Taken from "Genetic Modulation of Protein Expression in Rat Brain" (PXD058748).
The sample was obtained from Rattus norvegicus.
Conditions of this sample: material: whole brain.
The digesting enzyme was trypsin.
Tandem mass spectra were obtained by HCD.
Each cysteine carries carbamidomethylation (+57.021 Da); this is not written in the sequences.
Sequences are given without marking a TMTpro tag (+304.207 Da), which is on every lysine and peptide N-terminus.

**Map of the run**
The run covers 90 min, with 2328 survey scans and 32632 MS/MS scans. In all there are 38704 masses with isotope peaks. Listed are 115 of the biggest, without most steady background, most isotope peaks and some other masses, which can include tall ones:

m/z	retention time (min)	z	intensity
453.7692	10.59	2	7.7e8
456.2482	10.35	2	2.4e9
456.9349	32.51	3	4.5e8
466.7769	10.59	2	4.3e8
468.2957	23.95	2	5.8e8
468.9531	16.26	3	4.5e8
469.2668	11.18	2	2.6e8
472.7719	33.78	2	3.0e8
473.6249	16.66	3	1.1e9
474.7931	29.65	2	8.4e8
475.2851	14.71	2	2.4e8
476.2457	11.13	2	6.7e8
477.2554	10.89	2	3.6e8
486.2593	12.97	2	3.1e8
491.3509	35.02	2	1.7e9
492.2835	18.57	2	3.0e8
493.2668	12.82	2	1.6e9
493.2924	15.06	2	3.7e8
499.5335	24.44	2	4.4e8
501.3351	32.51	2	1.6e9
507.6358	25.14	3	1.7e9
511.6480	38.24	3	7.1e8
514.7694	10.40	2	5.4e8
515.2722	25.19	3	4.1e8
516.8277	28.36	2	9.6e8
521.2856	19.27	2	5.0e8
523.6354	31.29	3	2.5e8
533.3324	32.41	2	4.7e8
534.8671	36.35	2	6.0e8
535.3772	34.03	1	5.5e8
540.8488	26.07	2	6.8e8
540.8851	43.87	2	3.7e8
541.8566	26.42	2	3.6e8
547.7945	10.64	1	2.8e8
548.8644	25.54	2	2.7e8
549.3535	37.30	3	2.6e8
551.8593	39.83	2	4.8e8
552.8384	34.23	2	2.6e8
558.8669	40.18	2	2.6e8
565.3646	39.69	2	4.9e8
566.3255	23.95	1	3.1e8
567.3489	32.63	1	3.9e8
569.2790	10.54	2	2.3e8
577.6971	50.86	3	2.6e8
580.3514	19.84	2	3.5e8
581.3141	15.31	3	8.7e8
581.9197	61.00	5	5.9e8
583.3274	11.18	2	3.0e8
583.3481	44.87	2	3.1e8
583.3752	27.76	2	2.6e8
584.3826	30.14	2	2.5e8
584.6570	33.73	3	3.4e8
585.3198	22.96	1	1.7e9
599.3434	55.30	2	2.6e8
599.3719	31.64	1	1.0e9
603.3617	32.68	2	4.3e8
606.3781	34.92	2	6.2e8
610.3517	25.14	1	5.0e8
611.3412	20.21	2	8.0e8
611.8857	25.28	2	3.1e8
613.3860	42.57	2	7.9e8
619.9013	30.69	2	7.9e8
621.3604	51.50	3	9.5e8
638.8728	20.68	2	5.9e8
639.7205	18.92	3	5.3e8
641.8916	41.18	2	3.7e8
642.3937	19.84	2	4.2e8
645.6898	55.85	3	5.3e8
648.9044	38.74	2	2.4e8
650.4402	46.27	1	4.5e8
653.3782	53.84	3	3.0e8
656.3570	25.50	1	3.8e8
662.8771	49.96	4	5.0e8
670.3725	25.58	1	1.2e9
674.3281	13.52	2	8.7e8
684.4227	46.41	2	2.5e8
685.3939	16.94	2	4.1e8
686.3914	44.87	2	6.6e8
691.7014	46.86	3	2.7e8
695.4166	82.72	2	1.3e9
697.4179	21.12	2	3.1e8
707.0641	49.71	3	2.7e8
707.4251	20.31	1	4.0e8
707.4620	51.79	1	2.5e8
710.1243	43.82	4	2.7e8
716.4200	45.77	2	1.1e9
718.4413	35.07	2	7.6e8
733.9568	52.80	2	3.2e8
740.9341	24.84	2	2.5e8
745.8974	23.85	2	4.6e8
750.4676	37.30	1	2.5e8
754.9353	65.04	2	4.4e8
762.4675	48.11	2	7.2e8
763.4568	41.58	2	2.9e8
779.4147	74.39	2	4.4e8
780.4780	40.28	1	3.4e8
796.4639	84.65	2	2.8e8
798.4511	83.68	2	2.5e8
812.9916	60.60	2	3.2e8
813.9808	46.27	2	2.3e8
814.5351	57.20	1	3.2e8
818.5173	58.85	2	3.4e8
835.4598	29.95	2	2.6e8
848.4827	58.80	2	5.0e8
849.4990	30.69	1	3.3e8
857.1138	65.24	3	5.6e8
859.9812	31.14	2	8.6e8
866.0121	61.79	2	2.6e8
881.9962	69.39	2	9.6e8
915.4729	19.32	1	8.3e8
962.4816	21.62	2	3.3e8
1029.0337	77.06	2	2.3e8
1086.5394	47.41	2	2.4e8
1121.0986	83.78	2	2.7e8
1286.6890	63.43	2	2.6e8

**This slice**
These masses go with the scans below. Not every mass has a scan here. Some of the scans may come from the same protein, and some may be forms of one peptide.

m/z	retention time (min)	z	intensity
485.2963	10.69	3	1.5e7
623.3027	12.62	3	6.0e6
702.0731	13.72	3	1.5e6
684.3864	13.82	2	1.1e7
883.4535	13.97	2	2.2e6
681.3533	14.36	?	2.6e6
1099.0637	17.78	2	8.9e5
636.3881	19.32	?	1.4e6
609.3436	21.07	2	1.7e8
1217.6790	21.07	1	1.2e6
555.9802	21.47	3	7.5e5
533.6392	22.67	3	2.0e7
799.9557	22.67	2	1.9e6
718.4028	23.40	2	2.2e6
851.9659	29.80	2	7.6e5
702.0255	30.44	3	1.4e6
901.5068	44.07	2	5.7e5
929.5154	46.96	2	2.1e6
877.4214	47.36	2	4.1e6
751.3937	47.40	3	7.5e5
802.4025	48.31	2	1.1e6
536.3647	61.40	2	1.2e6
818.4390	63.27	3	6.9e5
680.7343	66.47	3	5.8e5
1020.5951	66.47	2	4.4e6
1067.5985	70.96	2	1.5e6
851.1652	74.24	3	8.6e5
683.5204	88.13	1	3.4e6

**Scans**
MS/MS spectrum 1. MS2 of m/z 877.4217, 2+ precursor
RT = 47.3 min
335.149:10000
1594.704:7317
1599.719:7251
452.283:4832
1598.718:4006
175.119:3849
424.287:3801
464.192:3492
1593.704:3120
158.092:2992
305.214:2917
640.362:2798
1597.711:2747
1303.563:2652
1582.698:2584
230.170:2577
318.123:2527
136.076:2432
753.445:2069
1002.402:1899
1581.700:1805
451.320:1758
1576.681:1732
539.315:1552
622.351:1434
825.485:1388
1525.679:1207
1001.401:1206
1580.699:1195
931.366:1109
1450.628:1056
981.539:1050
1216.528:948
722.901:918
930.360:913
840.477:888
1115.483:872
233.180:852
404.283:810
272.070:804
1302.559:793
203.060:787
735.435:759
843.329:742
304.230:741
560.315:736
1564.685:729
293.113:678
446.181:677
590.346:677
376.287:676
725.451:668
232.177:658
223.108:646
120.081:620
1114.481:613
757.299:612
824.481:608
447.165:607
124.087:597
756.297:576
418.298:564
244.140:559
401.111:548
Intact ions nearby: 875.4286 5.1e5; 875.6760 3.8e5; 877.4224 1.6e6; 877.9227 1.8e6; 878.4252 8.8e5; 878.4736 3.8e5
Ions assigned: y1 (175.12), y2 (335.15), y3 (464.19), y5 (756.30), y6 (843.33), y7 (930.36), y8 (1001.40), y9 (1114.48), y11 (1302.56), b1 (452.28), b2 (539.32), b3 (640.36), b4 (753.45), b5 (824.48), y1-NH3 (158.09), y2-NH3 (318.12), y3-H2O (446.18), y3-NH3 (447.17), b3-H2O (622.35), b4-H2O (735.44), a1 (424.29), a4 (725.45), internal YE (293.11), imm. F (120.08), imm. Y (136.08), tag ion (305.21)
Sequence: FSTIASSYEECR
Chance of being right: 99%
From: Dipeptidyl peptidase 3 (Dpp3, O55096)

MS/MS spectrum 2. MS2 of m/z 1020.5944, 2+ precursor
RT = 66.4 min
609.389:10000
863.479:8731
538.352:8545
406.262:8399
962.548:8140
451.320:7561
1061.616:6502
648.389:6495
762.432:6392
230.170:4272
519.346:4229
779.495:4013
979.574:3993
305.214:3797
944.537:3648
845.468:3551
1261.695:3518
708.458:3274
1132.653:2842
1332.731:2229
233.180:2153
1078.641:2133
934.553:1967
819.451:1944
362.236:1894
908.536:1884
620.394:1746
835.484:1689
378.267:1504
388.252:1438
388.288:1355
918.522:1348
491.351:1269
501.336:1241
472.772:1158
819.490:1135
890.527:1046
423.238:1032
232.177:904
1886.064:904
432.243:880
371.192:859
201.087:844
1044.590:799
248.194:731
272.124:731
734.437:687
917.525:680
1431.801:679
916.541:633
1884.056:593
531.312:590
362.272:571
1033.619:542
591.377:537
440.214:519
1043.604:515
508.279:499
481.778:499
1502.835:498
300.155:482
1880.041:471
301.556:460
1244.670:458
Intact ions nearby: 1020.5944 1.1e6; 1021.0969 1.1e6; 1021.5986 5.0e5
Ions assigned: y1 (451.32), y2 (538.35), y3 (609.39), y4 (708.46), y5 (779.50), y6 (908.54), y7 (979.57), y8 (1078.64), b1 (406.26), b2 (519.35), b3 (648.39), b4 (762.43), b5 (863.48), b6 (962.55), b7 (1061.62), b8 (1132.65), b9 (1261.70), b10 (1332.73), b11 (1431.80), b12 (1502.84), y3-H2O (591.38), y6-H2O (890.53), y7-NH3^2+ (481.78), y8-NH3^2+ (531.31), b2-H2O (501.34), b5-H2O (845.47), b6-H2O (944.54), b7-H2O (1043.60), b7-NH3 (1044.59), b9-NH3 (1244.67), a1 (378.27), a2 (491.35), a3 (620.39), a4 (734.44), a5 (835.48), a6 (934.55), a7 (1033.62), internal AE (201.09), internal AEA (272.12), internal VAE (300.16), internal VAEA (371.19), tag ion (305.21)
Sequence: TLENTVVAEAVASK
Chance of being right: 99%
From: Diacylglycerol kinase (Dgkh, D3ZSZ6)

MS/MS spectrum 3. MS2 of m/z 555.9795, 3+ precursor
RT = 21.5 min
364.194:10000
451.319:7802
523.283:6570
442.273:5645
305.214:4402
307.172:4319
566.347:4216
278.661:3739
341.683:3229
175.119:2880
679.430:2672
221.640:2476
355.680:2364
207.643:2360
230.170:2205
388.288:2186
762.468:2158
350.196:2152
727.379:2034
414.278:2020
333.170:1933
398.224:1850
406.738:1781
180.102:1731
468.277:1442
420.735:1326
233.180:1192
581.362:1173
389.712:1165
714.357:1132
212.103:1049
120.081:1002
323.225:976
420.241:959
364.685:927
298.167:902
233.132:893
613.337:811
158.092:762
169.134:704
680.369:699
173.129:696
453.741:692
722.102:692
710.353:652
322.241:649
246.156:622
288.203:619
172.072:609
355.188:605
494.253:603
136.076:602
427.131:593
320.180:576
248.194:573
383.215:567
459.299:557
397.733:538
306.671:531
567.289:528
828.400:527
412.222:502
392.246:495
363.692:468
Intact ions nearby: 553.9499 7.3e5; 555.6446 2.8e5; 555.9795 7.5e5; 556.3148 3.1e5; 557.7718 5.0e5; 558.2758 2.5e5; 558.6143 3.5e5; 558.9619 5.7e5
Ions assigned: y1 (451.32), y2 (566.35), y3 (679.43), b1 (442.27), b1^2+ (221.64), b2^2+ (278.66), b3 (613.34), b3^2+ (307.17), b4 (727.38), b4^2+ (364.19), b5^2+ (420.74), b6^2+ (494.25), y4-CH4SO (762.47), b3-H2O^2+ (298.17), b4-NH3 (710.35), b4-H2O^2+ (355.19), b4-NH3^2+ (355.68), b5-NH3^2+ (412.22), a1 (414.28), internal NG (172.07), tag ion (305.21)
Sequence: HNGNIM[+15.9949]LDK
Chance of being right: 99%
From: Phosphatidylinositol 4-kinase alpha (Pi4ka, O08662)

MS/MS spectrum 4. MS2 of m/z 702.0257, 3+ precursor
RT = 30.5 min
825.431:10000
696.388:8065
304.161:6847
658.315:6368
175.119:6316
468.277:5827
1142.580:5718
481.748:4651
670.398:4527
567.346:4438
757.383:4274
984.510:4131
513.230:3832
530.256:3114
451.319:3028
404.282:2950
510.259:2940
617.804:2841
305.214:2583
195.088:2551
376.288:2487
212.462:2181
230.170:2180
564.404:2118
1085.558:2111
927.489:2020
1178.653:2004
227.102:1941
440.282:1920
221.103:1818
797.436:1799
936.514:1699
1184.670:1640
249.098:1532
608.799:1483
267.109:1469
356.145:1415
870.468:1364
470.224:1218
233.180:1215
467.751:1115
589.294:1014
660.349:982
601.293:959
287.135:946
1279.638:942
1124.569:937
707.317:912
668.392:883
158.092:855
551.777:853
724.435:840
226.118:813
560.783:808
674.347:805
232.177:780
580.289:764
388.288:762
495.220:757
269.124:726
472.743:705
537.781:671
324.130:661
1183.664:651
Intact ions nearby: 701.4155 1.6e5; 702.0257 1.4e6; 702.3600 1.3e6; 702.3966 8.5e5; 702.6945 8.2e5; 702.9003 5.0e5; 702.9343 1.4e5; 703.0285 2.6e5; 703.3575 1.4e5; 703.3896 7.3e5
Ions assigned: y1 (175.12), y2 (304.16), y4 (530.26), y5 (601.29), y6 (658.32), y7 (757.38), y8 (870.47), y9 (927.49), y10 (984.51), y11 (1085.56), y12 (1142.58), y13 (1279.64), b1 (468.28), b2 (567.35), b3 (696.39), b4 (825.43), b5^2+ (481.75), b6^2+ (510.26), b7^2+ (560.78), b8^2+ (589.29), b9^2+ (617.80), b10^2+ (674.35), y1-NH3 (158.09), y2-NH3 (287.14), y4-NH3 (513.23), y12-H2O (1124.57), b5-H2O^2+ (472.74), b7-H2O^2+ (551.78), b8-H2O^2+ (580.29), b9-H2O^2+ (608.80), a1 (440.28), a3 (668.39), a4 (797.44), internal HG (195.09), internal GAP (226.12), internal PE (227.10), internal EH-H2O (249.10), internal EH (267.11), internal EHG (324.13), internal PEE (356.15), internal VEEH (495.22), tag ion (305.21)
Sequence: YVEEHGTGGLVGAPEER
Chance of being right: 99%
From: Protein capicua homolog (Cic, A0A8I6APH0)

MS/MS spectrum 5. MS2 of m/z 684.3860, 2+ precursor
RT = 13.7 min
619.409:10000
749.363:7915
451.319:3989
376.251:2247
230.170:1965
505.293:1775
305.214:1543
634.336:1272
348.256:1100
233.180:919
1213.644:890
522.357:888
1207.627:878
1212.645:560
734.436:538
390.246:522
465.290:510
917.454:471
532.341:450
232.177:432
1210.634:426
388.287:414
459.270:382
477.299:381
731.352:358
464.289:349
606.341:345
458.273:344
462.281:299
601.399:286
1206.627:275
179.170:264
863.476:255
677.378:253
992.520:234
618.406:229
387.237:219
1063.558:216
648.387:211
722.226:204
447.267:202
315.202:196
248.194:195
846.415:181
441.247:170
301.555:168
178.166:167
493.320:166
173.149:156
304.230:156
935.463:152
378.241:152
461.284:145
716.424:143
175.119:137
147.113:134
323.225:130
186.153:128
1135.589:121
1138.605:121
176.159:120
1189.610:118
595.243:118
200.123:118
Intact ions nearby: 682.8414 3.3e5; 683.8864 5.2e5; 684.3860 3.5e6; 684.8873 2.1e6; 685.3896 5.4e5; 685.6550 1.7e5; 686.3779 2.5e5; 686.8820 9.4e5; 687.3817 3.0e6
Ions assigned: y1 (451.32), y2 (522.36), y3 (619.41), y4 (734.44), y5 (863.48), y6 (992.52), b1 (376.25), b2 (505.29), b3 (634.34), b4 (749.36), b5 (846.42), b6 (917.45), y3-H2O (601.40), y4-H2O (716.42), b4-H2O (731.35), a1 (348.26), a2 (477.30), a3 (606.34), tag ion (305.21)
Sequence: AEEDPAK
Chance of being right: 99%
From: Phosphatidylinositol transfer protein alpha isoform (Pitpna, P16446)

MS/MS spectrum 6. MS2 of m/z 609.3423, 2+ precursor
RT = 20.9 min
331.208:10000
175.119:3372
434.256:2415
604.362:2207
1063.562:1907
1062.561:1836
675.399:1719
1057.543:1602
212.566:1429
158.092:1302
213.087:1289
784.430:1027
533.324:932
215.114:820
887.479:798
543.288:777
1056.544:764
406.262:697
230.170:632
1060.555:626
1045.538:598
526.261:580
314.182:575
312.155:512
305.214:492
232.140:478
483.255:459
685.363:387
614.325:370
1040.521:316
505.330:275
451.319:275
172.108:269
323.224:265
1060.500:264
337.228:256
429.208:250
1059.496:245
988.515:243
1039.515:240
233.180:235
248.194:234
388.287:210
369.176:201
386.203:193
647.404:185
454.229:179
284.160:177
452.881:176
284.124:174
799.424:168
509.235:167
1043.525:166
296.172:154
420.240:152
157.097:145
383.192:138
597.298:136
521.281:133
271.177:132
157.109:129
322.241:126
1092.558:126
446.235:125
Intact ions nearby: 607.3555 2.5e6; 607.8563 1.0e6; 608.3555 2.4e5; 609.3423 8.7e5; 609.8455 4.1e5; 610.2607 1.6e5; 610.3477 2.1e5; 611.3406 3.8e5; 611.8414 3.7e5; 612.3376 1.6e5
Ions assigned: y1 (175.12), y2 (232.14), y3 (331.21), y4 (446.24), y5 (543.29), y6 (614.33), y7 (685.36), y8 (784.43), b1 (434.26), b2 (533.32), b3 (604.36), b4 (675.40), b6 (887.48), y1-H2O (157.11), y1-NH3 (158.09), y2-NH3 (215.11), y3-NH3 (314.18), y4-NH3 (429.21), y5-NH3 (526.26), y6-NH3 (597.30), a1 (406.26), a2 (505.33), a4 (647.40), internal VG (157.10), internal PD (213.09), internal APD (284.12), internal PDV (312.16), internal PDVG (369.18), internal APDV (383.19), tag ion (305.21)
Sequence: EVAAPDVGR
Chance of being right: 99%
From: Flotillin-2 (Flot2, Q9Z2S9)

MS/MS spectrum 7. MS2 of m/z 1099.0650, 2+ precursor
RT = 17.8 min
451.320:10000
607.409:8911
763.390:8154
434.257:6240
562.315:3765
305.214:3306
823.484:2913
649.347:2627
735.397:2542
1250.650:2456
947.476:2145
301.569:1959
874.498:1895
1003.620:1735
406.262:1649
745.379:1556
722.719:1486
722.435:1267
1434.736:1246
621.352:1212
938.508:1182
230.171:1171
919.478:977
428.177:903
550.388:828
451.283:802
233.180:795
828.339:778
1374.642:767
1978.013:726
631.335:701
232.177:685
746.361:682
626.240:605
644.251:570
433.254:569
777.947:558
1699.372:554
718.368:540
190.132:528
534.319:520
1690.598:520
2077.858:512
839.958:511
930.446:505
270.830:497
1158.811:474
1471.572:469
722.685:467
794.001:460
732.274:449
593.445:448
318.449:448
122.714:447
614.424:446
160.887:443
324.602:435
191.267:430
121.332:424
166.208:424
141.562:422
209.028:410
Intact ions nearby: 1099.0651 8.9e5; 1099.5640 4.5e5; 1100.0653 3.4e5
Ions assigned: y1 (451.32), y2 (550.39), y3 (607.41), y4 (722.44), y5 (823.48), y6 (938.51), y9 (1250.65), y11 (1434.74), b1 (434.26), b2 (562.32), b3 (649.35), b4 (763.39), b6 (947.48), b10 (1374.64), b3-H2O (631.34), b4-H2O (745.38), b4-NH3 (746.36), b6-NH3 (930.45), a1 (406.26), a2 (534.32), a3 (621.35), a4 (735.40), a6 (919.48), internal PSQD (428.18), internal PSQDTD (644.25), tag ion (305.21)
Sequence: EQSNPSPSQDTDGVK
Chance of being right: 99%
From: Signal-induced proliferation-associated 1 like 3 (Sipa1l3, F1LYG2)

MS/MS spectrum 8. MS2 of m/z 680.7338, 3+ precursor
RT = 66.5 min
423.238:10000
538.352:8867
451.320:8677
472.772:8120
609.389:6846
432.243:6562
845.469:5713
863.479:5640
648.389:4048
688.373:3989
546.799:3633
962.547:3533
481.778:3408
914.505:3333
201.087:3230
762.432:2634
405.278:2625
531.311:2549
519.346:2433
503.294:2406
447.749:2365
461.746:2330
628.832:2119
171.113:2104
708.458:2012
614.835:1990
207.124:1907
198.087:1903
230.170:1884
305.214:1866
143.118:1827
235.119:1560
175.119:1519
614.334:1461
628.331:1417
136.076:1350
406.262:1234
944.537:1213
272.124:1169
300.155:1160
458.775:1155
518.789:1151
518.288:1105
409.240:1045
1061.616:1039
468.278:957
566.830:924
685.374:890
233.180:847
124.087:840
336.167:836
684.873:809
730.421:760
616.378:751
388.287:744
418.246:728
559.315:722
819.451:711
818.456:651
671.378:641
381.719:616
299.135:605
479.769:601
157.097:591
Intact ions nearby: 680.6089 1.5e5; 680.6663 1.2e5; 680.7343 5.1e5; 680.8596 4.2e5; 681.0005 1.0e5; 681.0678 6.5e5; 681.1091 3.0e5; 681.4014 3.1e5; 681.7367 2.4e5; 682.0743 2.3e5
Same neutral mass as scan 2, in a different charge state and at about the same time. Shared peaks include scan 2's b4, b5, b6, b7, y1, y2, y3 and y4.
Ions assigned: y1 (451.32), y2 (538.35), y3 (609.39), y4 (708.46), b1 (406.26), b2 (519.35), b3 (648.39), b4 (762.43), b5 (863.48), b6 (962.55), b7 (1061.62), y7-NH3^2+ (481.78), y8-NH3^2+ (531.31), b5-H2O (845.47), b6-H2O (944.54), internal AEA (272.12), internal VAE (300.16), tag ion (305.21)
Sequence: TLENTVVAEAVASK
Chance of being right: 99%
From: Diacylglycerol kinase (Dgkh, D3ZSZ6)

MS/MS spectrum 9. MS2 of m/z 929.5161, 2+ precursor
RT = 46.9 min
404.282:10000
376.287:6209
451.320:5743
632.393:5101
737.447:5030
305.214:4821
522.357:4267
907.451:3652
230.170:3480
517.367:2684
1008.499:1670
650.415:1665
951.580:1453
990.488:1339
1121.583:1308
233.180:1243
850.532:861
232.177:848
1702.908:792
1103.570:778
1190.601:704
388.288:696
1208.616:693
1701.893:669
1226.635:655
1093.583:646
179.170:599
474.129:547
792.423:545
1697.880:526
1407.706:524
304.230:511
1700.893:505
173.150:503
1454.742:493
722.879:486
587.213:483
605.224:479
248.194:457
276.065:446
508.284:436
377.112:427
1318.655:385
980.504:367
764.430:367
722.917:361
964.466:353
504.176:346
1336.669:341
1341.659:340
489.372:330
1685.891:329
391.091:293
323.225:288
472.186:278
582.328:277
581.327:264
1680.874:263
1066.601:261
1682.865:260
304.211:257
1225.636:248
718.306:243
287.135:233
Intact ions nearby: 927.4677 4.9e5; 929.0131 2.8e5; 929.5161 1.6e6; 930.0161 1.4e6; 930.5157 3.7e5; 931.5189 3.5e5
Ions assigned: y1 (451.32), y2 (522.36), y3 (650.42), y4 (737.45), y5 (850.53), y6 (951.58), y7 (1066.60), y8 (1226.64), y9 (1341.66), y10 (1454.74), b1 (404.28), b2 (517.37), b3 (632.39), b4 (792.42), b5 (907.45), b6 (1008.50), b7 (1121.58), b8 (1208.62), b9 (1336.67), b10 (1407.71), b6-H2O (990.49), b7-H2O (1103.57), b8-H2O (1190.60), b9-H2O (1318.66), a1 (376.29), a2 (489.37), a4 (764.43), a6 (980.50), a7 (1093.58), internal DC (276.07), internal SQA (287.14), internal CDT (377.11), internal DCD (391.09), internal LDCD (504.18), tag ion (305.21)
Sequence: VLDCDTISQAK
Chance of being right: 99%
From: Plexin-B1 (Plxnb1, D3ZDX5)

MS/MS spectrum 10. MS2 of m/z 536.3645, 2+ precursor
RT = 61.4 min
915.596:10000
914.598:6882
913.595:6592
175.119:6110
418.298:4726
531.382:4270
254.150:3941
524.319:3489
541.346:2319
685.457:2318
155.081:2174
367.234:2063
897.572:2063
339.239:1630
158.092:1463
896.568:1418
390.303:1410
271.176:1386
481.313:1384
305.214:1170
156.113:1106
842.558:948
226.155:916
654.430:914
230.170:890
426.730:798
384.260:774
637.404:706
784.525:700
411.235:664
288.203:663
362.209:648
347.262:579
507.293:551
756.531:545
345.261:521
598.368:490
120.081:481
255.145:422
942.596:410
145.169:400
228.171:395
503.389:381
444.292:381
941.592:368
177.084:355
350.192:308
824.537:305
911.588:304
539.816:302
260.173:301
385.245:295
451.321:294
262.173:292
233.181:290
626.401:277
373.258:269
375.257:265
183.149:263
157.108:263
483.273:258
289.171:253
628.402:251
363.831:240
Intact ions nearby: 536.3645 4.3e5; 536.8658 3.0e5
Ions assigned: y1 (175.12), y2 (288.20), y4 (444.29), y5 (541.35), y5^2+ (271.18), y6 (654.43), b1 (418.30), b2 (531.38), b4 (685.46), b5 (784.53), y1-H2O (157.11), y1-NH3 (158.09), y5-NH3 (524.32), y6-NH3 (637.40), a1 (390.30), a2 (503.39), a5 (756.53), internal PGV (254.15), internal LPGV (367.23), tag ion (305.21)
Sequence: LLPGVLR
Chance of being right: 90%
From: GDP-D-glucose phosphorylase 1 (Gdpgp1, A0A8I5Y6P3)

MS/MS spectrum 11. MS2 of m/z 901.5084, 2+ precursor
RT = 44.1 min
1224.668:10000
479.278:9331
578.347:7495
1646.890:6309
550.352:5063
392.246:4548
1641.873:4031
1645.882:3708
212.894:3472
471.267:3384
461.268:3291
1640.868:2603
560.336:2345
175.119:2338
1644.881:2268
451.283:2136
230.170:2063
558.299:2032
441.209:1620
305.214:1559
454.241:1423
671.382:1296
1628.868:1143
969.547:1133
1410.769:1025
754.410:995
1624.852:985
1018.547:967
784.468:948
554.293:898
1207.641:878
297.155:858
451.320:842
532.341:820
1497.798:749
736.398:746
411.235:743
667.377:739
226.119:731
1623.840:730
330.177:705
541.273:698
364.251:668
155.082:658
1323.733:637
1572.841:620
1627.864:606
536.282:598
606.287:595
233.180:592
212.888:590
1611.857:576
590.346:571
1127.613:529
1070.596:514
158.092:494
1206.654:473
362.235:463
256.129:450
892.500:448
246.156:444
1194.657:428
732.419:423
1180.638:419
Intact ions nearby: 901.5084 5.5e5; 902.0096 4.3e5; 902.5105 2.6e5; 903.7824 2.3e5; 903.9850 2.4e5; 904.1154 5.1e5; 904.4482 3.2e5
Ions assigned: y1 (175.12), y2 (246.16), y5 (471.27), y6 (558.30), y7 (671.38), y8 (784.47), y10 (969.55), y11 (1070.60), y12 (1127.61), y13 (1224.67), y14 (1323.73), y15 (1410.77), b1 (392.25), b2 (479.28), b3 (578.35), b5 (732.42), b8 (1018.55), y1-NH3 (158.09), y5-NH3 (454.24), y6-NH3 (541.27), y13-H2O (1206.65), y13-NH3 (1207.64), b2-H2O (461.27), b3-H2O (560.34), a1 (364.25), a2 (451.28), a3 (550.35), precursor-H2O^2+ (892.50), internal PG (155.08), internal PGA (226.12), internal PGT (256.13), internal PGAA (297.16), internal PGTGQ (441.21), internal PGTGQL (554.29), tag ion (305.21)
Sequence: SSVPGTGQLLSPGAAR
Chance of being right: 99%
From: Transmembrane protein 200A (Tmem200a, D3Z9K1)

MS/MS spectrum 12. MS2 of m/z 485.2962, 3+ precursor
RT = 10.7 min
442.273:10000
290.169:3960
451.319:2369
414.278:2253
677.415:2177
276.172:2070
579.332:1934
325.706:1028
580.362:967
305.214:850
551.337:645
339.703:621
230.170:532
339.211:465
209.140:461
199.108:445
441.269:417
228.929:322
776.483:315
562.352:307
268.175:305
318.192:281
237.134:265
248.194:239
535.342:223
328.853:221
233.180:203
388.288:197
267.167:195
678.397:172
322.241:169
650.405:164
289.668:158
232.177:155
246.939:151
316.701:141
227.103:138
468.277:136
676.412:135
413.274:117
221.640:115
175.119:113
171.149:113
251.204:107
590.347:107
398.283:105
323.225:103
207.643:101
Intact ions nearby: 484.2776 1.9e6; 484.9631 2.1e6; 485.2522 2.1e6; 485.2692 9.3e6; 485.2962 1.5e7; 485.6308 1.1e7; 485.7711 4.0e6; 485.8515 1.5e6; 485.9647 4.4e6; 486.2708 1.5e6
Ions assigned: y1 (451.32), y2 (580.36), y3 (677.42), y3^2+ (339.21), y4 (776.48), b1 (442.27), b1^2+ (221.64), b2 (579.33), b2^2+ (290.17), b3 (678.40), b3^2+ (339.70), y2-H2O (562.35), a1 (414.28), a2 (551.34), a3 (650.41), internal PE-CO (199.11), internal HV-CO (209.14), internal PE (227.10), internal HV (237.13), tag ion (305.21)
Sequence: HHVVPEK
Chance of being right: 99%
From: Plexin-B1 (Plxnb1, D3ZDX5)

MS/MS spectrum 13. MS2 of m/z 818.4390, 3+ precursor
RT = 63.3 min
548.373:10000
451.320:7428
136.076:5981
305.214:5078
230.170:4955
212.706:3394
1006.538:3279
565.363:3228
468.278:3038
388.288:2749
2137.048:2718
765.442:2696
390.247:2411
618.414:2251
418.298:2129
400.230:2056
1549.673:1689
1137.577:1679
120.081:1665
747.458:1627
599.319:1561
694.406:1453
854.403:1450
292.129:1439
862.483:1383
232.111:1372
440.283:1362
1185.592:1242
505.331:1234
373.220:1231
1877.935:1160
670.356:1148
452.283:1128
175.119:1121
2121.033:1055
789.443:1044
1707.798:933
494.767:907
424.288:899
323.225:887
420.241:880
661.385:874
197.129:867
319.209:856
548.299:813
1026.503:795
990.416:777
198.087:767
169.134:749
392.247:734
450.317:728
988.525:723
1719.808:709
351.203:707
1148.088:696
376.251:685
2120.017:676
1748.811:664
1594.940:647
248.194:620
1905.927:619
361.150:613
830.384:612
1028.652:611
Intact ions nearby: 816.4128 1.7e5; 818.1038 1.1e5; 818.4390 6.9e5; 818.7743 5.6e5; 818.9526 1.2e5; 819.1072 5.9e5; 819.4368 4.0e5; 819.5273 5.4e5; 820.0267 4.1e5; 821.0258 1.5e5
Ions assigned: y1 (451.32), y2 (548.37), b1 (468.28), b2 (599.32), b3 (670.36), b4 (830.38), b5 (990.42), b11 (1707.80), b11^2+ (854.40), b13 (1905.93), a1 (440.28), a13 (1877.94), imm. Y (136.08), tag ion (305.21)
Sequence: YMACCLLYRGDVVPK
Chance of being right: 90%
From: Tubulin alpha-1A chain (Tuba1a, P68370) (or a close relative)

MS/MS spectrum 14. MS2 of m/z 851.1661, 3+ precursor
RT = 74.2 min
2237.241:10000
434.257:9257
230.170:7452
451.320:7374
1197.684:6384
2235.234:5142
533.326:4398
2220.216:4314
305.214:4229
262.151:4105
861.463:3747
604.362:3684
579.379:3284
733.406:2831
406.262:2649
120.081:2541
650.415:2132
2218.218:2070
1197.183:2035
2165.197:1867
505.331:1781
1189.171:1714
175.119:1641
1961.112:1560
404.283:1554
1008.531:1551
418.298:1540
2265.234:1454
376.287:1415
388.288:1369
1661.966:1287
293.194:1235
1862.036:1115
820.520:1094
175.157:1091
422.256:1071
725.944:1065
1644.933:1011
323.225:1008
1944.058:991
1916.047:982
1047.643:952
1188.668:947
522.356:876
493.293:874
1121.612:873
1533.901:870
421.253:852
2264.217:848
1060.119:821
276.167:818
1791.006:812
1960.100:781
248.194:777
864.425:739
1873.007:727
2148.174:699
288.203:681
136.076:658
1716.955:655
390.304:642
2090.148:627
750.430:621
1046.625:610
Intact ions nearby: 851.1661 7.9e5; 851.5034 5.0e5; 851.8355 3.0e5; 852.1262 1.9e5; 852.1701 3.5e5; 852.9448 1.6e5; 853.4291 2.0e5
Ions assigned: y1 (451.32), y2 (522.36), y3 (579.38), y4 (650.42), y6 (820.52), y9 (1047.64), b1 (434.26), b2 (533.33), b3 (604.36), b4 (733.41), b5 (861.46), b6 (1008.53), b7 (1121.61), a1 (406.26), a2 (505.33), imm. F (120.08), tag ion (305.21)
Sequence: EVAEQFLNIRGGLGLAGAK
Chance of being right: 99%
From: Cytochrome b-c1 complex subunit 2, mitochondrial (Uqcrc2, P32551)

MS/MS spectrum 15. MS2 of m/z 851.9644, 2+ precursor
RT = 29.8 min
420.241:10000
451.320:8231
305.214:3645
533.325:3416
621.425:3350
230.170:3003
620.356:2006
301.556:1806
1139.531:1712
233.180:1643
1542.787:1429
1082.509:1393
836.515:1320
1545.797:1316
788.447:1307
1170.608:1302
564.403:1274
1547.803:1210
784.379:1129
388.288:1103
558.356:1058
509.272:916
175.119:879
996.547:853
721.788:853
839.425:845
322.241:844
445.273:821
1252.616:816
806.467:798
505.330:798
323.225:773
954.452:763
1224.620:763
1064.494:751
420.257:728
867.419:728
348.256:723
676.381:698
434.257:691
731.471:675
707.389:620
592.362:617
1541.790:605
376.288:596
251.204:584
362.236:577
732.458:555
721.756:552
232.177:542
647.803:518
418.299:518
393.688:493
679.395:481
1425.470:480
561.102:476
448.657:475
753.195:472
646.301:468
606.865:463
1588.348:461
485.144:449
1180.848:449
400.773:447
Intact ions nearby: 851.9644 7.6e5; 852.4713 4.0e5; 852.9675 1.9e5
Ions assigned: y1 (451.32), y2 (564.40), y3 (621.43), y5 (836.52), y6 (996.55), y8 (1170.61), b1 (420.24), b2 (533.33), b3 (620.36), b4 (707.39), b5 (867.42), b6 (954.45), b7 (1082.51), b8 (1139.53), b9 (1252.62), y4-H2O (731.47), y4-NH3 (732.46), b7-H2O (1064.49), a2 (505.33), a3 (592.36), a4 (679.40), a5 (839.43), a9 (1224.62), tag ion (305.21)
Sequence: DISSCSQGIK
Chance of being right: 99%
From: TBC1 domain family member 4 (Tbc1d4, D3ZGN0)

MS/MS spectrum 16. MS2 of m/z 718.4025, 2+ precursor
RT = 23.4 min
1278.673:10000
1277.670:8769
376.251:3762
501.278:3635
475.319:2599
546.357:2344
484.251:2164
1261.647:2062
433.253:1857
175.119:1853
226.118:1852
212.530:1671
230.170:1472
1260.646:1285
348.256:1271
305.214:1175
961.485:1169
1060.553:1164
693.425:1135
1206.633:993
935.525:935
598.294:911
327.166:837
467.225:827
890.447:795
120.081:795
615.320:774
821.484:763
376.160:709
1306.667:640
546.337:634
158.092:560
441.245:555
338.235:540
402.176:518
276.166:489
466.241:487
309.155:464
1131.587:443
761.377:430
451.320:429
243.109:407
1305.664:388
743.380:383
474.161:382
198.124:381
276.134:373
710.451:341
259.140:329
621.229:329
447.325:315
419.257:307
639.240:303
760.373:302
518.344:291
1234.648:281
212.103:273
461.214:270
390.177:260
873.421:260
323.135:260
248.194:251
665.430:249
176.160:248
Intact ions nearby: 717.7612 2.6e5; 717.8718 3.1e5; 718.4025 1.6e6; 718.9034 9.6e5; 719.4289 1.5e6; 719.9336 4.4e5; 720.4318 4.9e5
Ions assigned: y1 (175.12), y2 (276.17), y4 (501.28), y5 (615.32), y6 (743.38), y7 (890.45), y8 (961.49), y9 (1060.55), b1 (376.25), b2 (475.32), b3 (546.36), b4 (693.43), b5 (821.48), b6 (935.53), y1-NH3 (158.09), y2-NH3 (259.14), y4-NH3 (484.25), y5-NH3 (598.29), y7-NH3 (873.42), a1 (348.26), a2 (447.33), a4 (665.43), internal PQT-H2O (309.16), internal PQT (327.17), internal FQN (390.18), internal AFQN (461.21), imm. F (120.08), tag ion (305.21)
Sequence: AVAFQNPQTR
Chance of being right: 99%
From: Cytochrome b-c1 complex subunit 2, mitochondrial (Uqcrc2, P32551)

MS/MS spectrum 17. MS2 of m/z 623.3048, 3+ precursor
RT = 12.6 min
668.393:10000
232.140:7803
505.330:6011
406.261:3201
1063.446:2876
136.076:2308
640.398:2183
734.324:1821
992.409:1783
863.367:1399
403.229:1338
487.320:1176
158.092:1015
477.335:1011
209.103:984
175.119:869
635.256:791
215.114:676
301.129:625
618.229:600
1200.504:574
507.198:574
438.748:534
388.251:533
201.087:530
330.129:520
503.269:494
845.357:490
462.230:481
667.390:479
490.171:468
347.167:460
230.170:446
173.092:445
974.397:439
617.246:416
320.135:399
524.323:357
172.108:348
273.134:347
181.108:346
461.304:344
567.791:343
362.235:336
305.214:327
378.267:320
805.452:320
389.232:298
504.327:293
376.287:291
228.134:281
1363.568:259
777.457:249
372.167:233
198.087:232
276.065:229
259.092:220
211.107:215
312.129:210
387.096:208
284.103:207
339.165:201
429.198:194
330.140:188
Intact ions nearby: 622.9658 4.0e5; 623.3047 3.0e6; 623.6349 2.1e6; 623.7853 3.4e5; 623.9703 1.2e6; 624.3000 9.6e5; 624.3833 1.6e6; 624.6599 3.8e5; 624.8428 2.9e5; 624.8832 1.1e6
Ions assigned: y1 (175.12), y2 (232.14), y3 (347.17), y4 (507.20), y5 (635.26), y6 (734.32), y7 (863.37), y8 (992.41), y9 (1063.45), y10 (1200.50), y11 (1363.57), b1 (406.26), b2 (505.33), b3 (668.39), b4 (805.45), b4^2+ (403.23), b5^2+ (438.75), b6^2+ (503.27), b7^2+ (567.79), y1-NH3 (158.09), y2-NH3 (215.11), y3-NH3 (330.14), y4-NH3 (490.17), y5-H2O (617.25), y5-NH3 (618.23), y7-H2O (845.36), y8-H2O (974.40), b2-H2O (487.32), a1 (378.27), a2 (477.34), a3 (640.40), a4 (777.46), internal AE-CO (173.09), internal HA-CO (181.11), internal AE (201.09), internal HA (209.10), internal VQ (228.13), internal EE (259.09), internal YH-CO (273.13), internal CD (276.07), internal YH (301.13), internal AEE (330.13), internal YHA (372.17), internal AEEV (429.20), imm. Y (136.08), tag ion (305.21)
Sequence: TVYHAEEVQCDGR
Chance of being right: 99%
From: Cysteine and glycine-rich protein 2 (Csrp2, Q62908)

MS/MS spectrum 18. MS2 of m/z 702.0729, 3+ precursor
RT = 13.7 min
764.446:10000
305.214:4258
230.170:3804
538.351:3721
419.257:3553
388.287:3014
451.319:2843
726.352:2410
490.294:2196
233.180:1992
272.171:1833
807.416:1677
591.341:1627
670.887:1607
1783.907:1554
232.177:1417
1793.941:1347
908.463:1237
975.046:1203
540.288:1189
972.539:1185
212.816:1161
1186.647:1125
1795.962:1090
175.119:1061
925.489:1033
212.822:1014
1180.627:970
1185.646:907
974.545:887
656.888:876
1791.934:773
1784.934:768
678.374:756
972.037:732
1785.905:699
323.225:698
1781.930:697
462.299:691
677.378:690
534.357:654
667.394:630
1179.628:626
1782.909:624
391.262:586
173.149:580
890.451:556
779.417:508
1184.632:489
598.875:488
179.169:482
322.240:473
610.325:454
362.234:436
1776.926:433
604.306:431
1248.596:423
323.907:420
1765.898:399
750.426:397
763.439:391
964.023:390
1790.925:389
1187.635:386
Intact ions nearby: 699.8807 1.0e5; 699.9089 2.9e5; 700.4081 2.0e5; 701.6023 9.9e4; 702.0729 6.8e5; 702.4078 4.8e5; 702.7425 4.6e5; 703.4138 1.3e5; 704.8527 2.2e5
Ions assigned: y1 (451.32), y2 (538.35), y3 (667.39), y4 (764.45), y5^2+ (598.88), b1 (419.26), b2 (490.29), b3 (591.34), b4 (678.37), b5 (807.42), b6 (908.46), b7^2+ (670.89), b6-H2O (890.45), a1 (391.26), a2 (462.30), a5 (779.42), internal SETK (750.43), tag ion (305.21)
Sequence: NATSETKPESK
Chance of being right: 99%
From: Interferon gamma receptor 1 (Ifngr1, F7FHZ1)

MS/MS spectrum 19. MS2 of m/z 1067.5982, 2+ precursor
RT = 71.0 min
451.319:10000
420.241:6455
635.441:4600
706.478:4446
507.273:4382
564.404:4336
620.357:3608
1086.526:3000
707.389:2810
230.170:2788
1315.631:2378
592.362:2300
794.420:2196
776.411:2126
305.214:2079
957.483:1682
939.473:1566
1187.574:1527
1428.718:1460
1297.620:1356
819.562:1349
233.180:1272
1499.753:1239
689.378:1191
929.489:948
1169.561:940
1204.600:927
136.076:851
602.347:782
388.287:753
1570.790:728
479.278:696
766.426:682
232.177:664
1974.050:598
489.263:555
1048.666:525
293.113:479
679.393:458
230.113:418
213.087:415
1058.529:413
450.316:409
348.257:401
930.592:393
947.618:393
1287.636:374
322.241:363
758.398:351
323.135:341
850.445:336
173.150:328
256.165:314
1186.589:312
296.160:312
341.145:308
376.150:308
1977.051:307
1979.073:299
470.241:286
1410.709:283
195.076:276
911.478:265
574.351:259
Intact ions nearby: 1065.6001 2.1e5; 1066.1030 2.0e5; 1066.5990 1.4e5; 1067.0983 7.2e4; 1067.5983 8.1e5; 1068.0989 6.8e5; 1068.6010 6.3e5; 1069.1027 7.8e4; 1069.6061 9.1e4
Ions assigned: y1 (451.32), y2 (564.40), y3 (635.44), y4 (706.48), y5 (819.56), y6 (947.62), y7 (1048.67), b1 (420.24), b2 (507.27), b3 (620.36), b4 (707.39), b5 (794.42), b6 (957.48), b7 (1086.53), b8 (1187.57), b9 (1315.63), b10 (1428.72), b11 (1499.75), b12 (1570.79), y6-NH3 (930.59), b2-H2O (489.26), b3-H2O (602.35), b4-H2O (689.38), b5-H2O (776.41), b6-H2O (939.47), b8-H2O (1169.56), b9-H2O (1297.62), b10-H2O (1410.71), a2 (479.28), a3 (592.36), a4 (679.39), a5 (766.43), a6 (929.49), a7 (1058.53), a9 (1287.64), internal TQ (230.11), internal IAA (256.17), internal YE (293.11), imm. Y (136.08), tag ion (305.21)
Sequence: DSISSYETQIAALK
Chance of being right: 99%
From: Rab GTPase-binding effector protein 2 (Rabep2, Q62835)

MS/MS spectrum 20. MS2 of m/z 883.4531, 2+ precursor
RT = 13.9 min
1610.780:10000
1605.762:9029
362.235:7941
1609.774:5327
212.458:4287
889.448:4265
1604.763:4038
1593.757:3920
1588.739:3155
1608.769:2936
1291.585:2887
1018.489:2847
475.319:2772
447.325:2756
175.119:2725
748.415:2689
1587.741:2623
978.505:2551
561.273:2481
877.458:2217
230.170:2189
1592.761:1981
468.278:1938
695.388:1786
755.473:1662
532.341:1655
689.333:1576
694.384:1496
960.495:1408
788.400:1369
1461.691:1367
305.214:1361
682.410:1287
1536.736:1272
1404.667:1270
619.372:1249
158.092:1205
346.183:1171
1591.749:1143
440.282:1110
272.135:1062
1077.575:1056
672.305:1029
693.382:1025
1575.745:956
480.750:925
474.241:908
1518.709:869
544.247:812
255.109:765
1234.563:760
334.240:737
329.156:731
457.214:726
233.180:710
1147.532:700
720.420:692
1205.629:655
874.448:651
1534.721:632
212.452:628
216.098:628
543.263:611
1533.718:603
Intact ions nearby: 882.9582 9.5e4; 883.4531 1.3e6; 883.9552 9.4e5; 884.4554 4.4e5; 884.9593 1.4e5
Ions assigned: y1 (175.12), y3 (346.18), y4 (474.24), y5 (561.27), y6 (689.33), y7 (788.40), y8 (889.45), y9 (1018.49), y10 (1147.53), y11 (1234.56), y12 (1291.59), y13 (1404.67), b1 (362.24), b2 (475.32), b3 (532.34), b4 (619.37), b5 (748.42), b6 (877.46), b7 (978.51), b8 (1077.58), b9 (1205.63), y1-NH3 (158.09), y2-NH3 (272.14), y3-NH3 (329.16), y4-NH3 (457.21), y5-H2O (543.26), y5-NH3 (544.25), y6-NH3 (672.31), b7-H2O (960.50), a1 (334.24), a2 (447.33), a5 (720.42), precursor-H2O^2+ (874.45), internal QS (216.10), tag ion (305.21)
Sequence: GIGSEETVQSQGNR
Chance of being right: 99%
From: HECT-type E3 ubiquitin transferase (Hecw1, A6K9C4)

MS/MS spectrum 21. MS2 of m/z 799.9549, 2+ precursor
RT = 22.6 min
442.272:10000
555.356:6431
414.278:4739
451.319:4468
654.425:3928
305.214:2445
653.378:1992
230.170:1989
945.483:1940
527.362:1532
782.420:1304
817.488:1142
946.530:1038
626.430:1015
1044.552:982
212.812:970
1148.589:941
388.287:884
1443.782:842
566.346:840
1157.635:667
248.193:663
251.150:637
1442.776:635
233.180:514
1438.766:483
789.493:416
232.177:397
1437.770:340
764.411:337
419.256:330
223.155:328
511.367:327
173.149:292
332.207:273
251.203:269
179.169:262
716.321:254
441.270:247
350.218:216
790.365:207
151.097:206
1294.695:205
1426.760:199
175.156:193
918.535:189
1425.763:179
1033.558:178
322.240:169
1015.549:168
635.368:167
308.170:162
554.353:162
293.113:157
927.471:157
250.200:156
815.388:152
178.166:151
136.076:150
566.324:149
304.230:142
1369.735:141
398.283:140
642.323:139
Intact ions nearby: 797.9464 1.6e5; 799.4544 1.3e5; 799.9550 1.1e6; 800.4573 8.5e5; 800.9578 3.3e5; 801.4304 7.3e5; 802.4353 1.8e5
Ions assigned: y1 (451.32), y2 (566.35), y3 (653.38), y4 (782.42), y5 (945.48), y6 (1044.55), y7 (1157.64), b1 (442.27), b2 (555.36), b3 (654.43), b4 (817.49), b5 (946.53), b6 (1033.56), b7 (1148.59), y3-H2O (635.37), y4-H2O (764.41), y5-H2O (927.47), b6-H2O (1015.55), a1 (414.28), a2 (527.36), a3 (626.43), a4 (789.49), a5 (918.54), internal YE (293.11), imm. Y (136.08), tag ion (305.21)
Sequence: HLVYESDK
Chance of being right: 99%
From: Reticulocalbin-1 (Rcn1, D3ZUB0)

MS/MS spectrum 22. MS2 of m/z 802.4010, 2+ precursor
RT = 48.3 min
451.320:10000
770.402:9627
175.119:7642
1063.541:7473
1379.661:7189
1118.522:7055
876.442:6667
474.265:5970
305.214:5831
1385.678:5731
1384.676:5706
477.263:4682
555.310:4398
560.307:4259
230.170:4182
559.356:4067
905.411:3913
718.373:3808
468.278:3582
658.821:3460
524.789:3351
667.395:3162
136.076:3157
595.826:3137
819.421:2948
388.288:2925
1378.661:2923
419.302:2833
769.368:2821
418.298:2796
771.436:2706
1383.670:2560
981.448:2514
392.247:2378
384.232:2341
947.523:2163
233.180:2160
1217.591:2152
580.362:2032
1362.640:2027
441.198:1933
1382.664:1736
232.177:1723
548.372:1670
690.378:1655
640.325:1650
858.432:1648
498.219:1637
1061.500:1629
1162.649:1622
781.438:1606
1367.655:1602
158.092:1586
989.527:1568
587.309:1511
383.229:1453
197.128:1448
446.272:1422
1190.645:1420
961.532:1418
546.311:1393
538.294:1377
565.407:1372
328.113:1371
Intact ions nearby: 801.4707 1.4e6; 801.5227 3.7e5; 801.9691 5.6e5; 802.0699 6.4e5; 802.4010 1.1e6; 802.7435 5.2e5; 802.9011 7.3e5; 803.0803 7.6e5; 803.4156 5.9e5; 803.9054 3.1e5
Ions assigned: y1 (175.12), y4 (446.27), y5 (559.36), b2 (477.26), b3 (640.33), b4 (769.37), y1-NH3 (158.09), y7-CH4SO (771.44), y9-CH4SO (1063.54), b6-CH4SO (981.45), precursor-CH4SO^2+ (770.40), imm. Y (136.08), tag ion (305.21)
Sequence: GDYEM[+15.9949]EIASLR
Chance of being right: 90%
From: Coiled-coil domain containing 136 (Ccdc136, D4AAR7)

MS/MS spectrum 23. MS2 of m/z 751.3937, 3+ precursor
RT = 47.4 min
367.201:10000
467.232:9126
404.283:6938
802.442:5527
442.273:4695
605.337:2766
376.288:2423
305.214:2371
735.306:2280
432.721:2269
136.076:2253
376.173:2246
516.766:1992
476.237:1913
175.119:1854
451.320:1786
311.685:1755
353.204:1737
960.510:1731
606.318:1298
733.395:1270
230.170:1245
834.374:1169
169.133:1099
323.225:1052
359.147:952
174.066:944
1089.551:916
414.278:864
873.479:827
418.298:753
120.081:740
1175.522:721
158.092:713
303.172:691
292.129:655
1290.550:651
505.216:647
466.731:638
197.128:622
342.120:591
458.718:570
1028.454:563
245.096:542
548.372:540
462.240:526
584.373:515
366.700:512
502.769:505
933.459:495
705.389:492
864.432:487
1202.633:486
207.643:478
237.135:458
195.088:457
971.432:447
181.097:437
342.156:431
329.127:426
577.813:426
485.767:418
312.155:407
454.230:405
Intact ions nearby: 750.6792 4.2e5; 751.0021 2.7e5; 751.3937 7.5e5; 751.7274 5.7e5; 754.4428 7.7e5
Ions assigned: y1 (175.12), y6 (606.32), y7 (705.39), y8 (802.44), y9 (873.48), y10 (960.51), y11 (1089.55), y12 (1202.63), b1 (442.27), b2 (605.34), b2^2+ (303.17), b3 (733.40), b3^2+ (367.20), b4 (864.43), b4^2+ (432.72), b5^2+ (476.24), y1-NH3 (158.09), b5-H2O (933.46), b5-H2O^2+ (467.23), b6-H2O^2+ (516.77), a1 (414.28), internal PV-CO (169.13), internal PV (197.13), internal YQ (292.13), imm. Y (136.08), tag ion (305.21)
Sequence: HYQMSVLESAPVSSTVGR
Chance of being right: 99%
From: Cadherin-20 (Cdh20, Q5DWV1)

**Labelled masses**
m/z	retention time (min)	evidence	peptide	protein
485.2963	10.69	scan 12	HHVVPEK	Plxnb1
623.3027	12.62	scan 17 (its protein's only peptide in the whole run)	TVYHAEEVQCDGR	Csrp2 (rests on one peptide)
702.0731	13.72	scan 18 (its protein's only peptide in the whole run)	NATSETKPESK	Ifngr1 (rests on one peptide)
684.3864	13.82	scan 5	AEEDPAK	Pitpna
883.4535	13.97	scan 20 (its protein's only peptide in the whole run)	GIGSEETVQSQGNR	Hecw1 (rests on one peptide)
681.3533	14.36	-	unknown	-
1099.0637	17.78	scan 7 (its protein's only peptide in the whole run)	EQSNPSPSQDTDGVK	Sipa1l3 (rests on one peptide)
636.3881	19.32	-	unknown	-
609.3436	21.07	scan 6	EVAAPDVGR	Flot2
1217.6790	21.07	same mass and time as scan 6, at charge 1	EVAAPDVGR	Flot2
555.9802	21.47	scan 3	HNGNIM[+15.9949]LDK	Pi4ka
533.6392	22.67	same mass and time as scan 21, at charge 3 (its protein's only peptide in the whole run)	HLVYESDK	Rcn1 (rests on one peptide)
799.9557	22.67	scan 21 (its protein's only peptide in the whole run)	HLVYESDK	Rcn1 (rests on one peptide)
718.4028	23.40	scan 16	AVAFQNPQTR	Uqcrc2
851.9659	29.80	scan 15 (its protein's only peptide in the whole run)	DISSCSQGIK	Tbc1d4 (rests on one peptide)
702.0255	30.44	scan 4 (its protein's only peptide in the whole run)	YVEEHGTGGLVGAPEER	Cic (rests on one peptide)
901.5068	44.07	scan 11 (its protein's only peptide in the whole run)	SSVPGTGQLLSPGAAR	Tmem200a (rests on one peptide)
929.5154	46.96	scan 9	VLDCDTISQAK	Plxnb1
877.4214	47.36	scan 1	FSTIASSYEECR	Dpp3
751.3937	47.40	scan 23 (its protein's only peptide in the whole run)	HYQMSVLESAPVSSTVGR	Cdh20 (rests on one peptide)
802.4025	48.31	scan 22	GDYEM[+15.9949]EIASLR	Ccdc136
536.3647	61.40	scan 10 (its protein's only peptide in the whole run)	LLPGVLR	Gdpgp1 (rests on one peptide)
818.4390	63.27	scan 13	YMACCLLYRGDVVPK	Tuba1a (or a close relative)
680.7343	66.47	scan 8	TLENTVVAEAVASK	Dgkh
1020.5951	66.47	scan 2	TLENTVVAEAVASK	Dgkh
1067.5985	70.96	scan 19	DSISSYETQIAALK	Rabep2
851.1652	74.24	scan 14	EVAEQFLNIRGGLGLAGAK	Uqcrc2
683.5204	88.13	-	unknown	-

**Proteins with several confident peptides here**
- Scans 9 and 12: 2 peptides of Plexin-B1 (Plxnb1, D3ZDX5). These scans cover residues 1302-1308 and 1757-1767 of its 2121 residues.
- Scans 14 and 16: 2 peptides of Cytochrome b-c1 complex subunit 2, mitochondrial (Uqcrc2, P32551). These scans cover residues 162-171 and 231-249 of its 452 residues.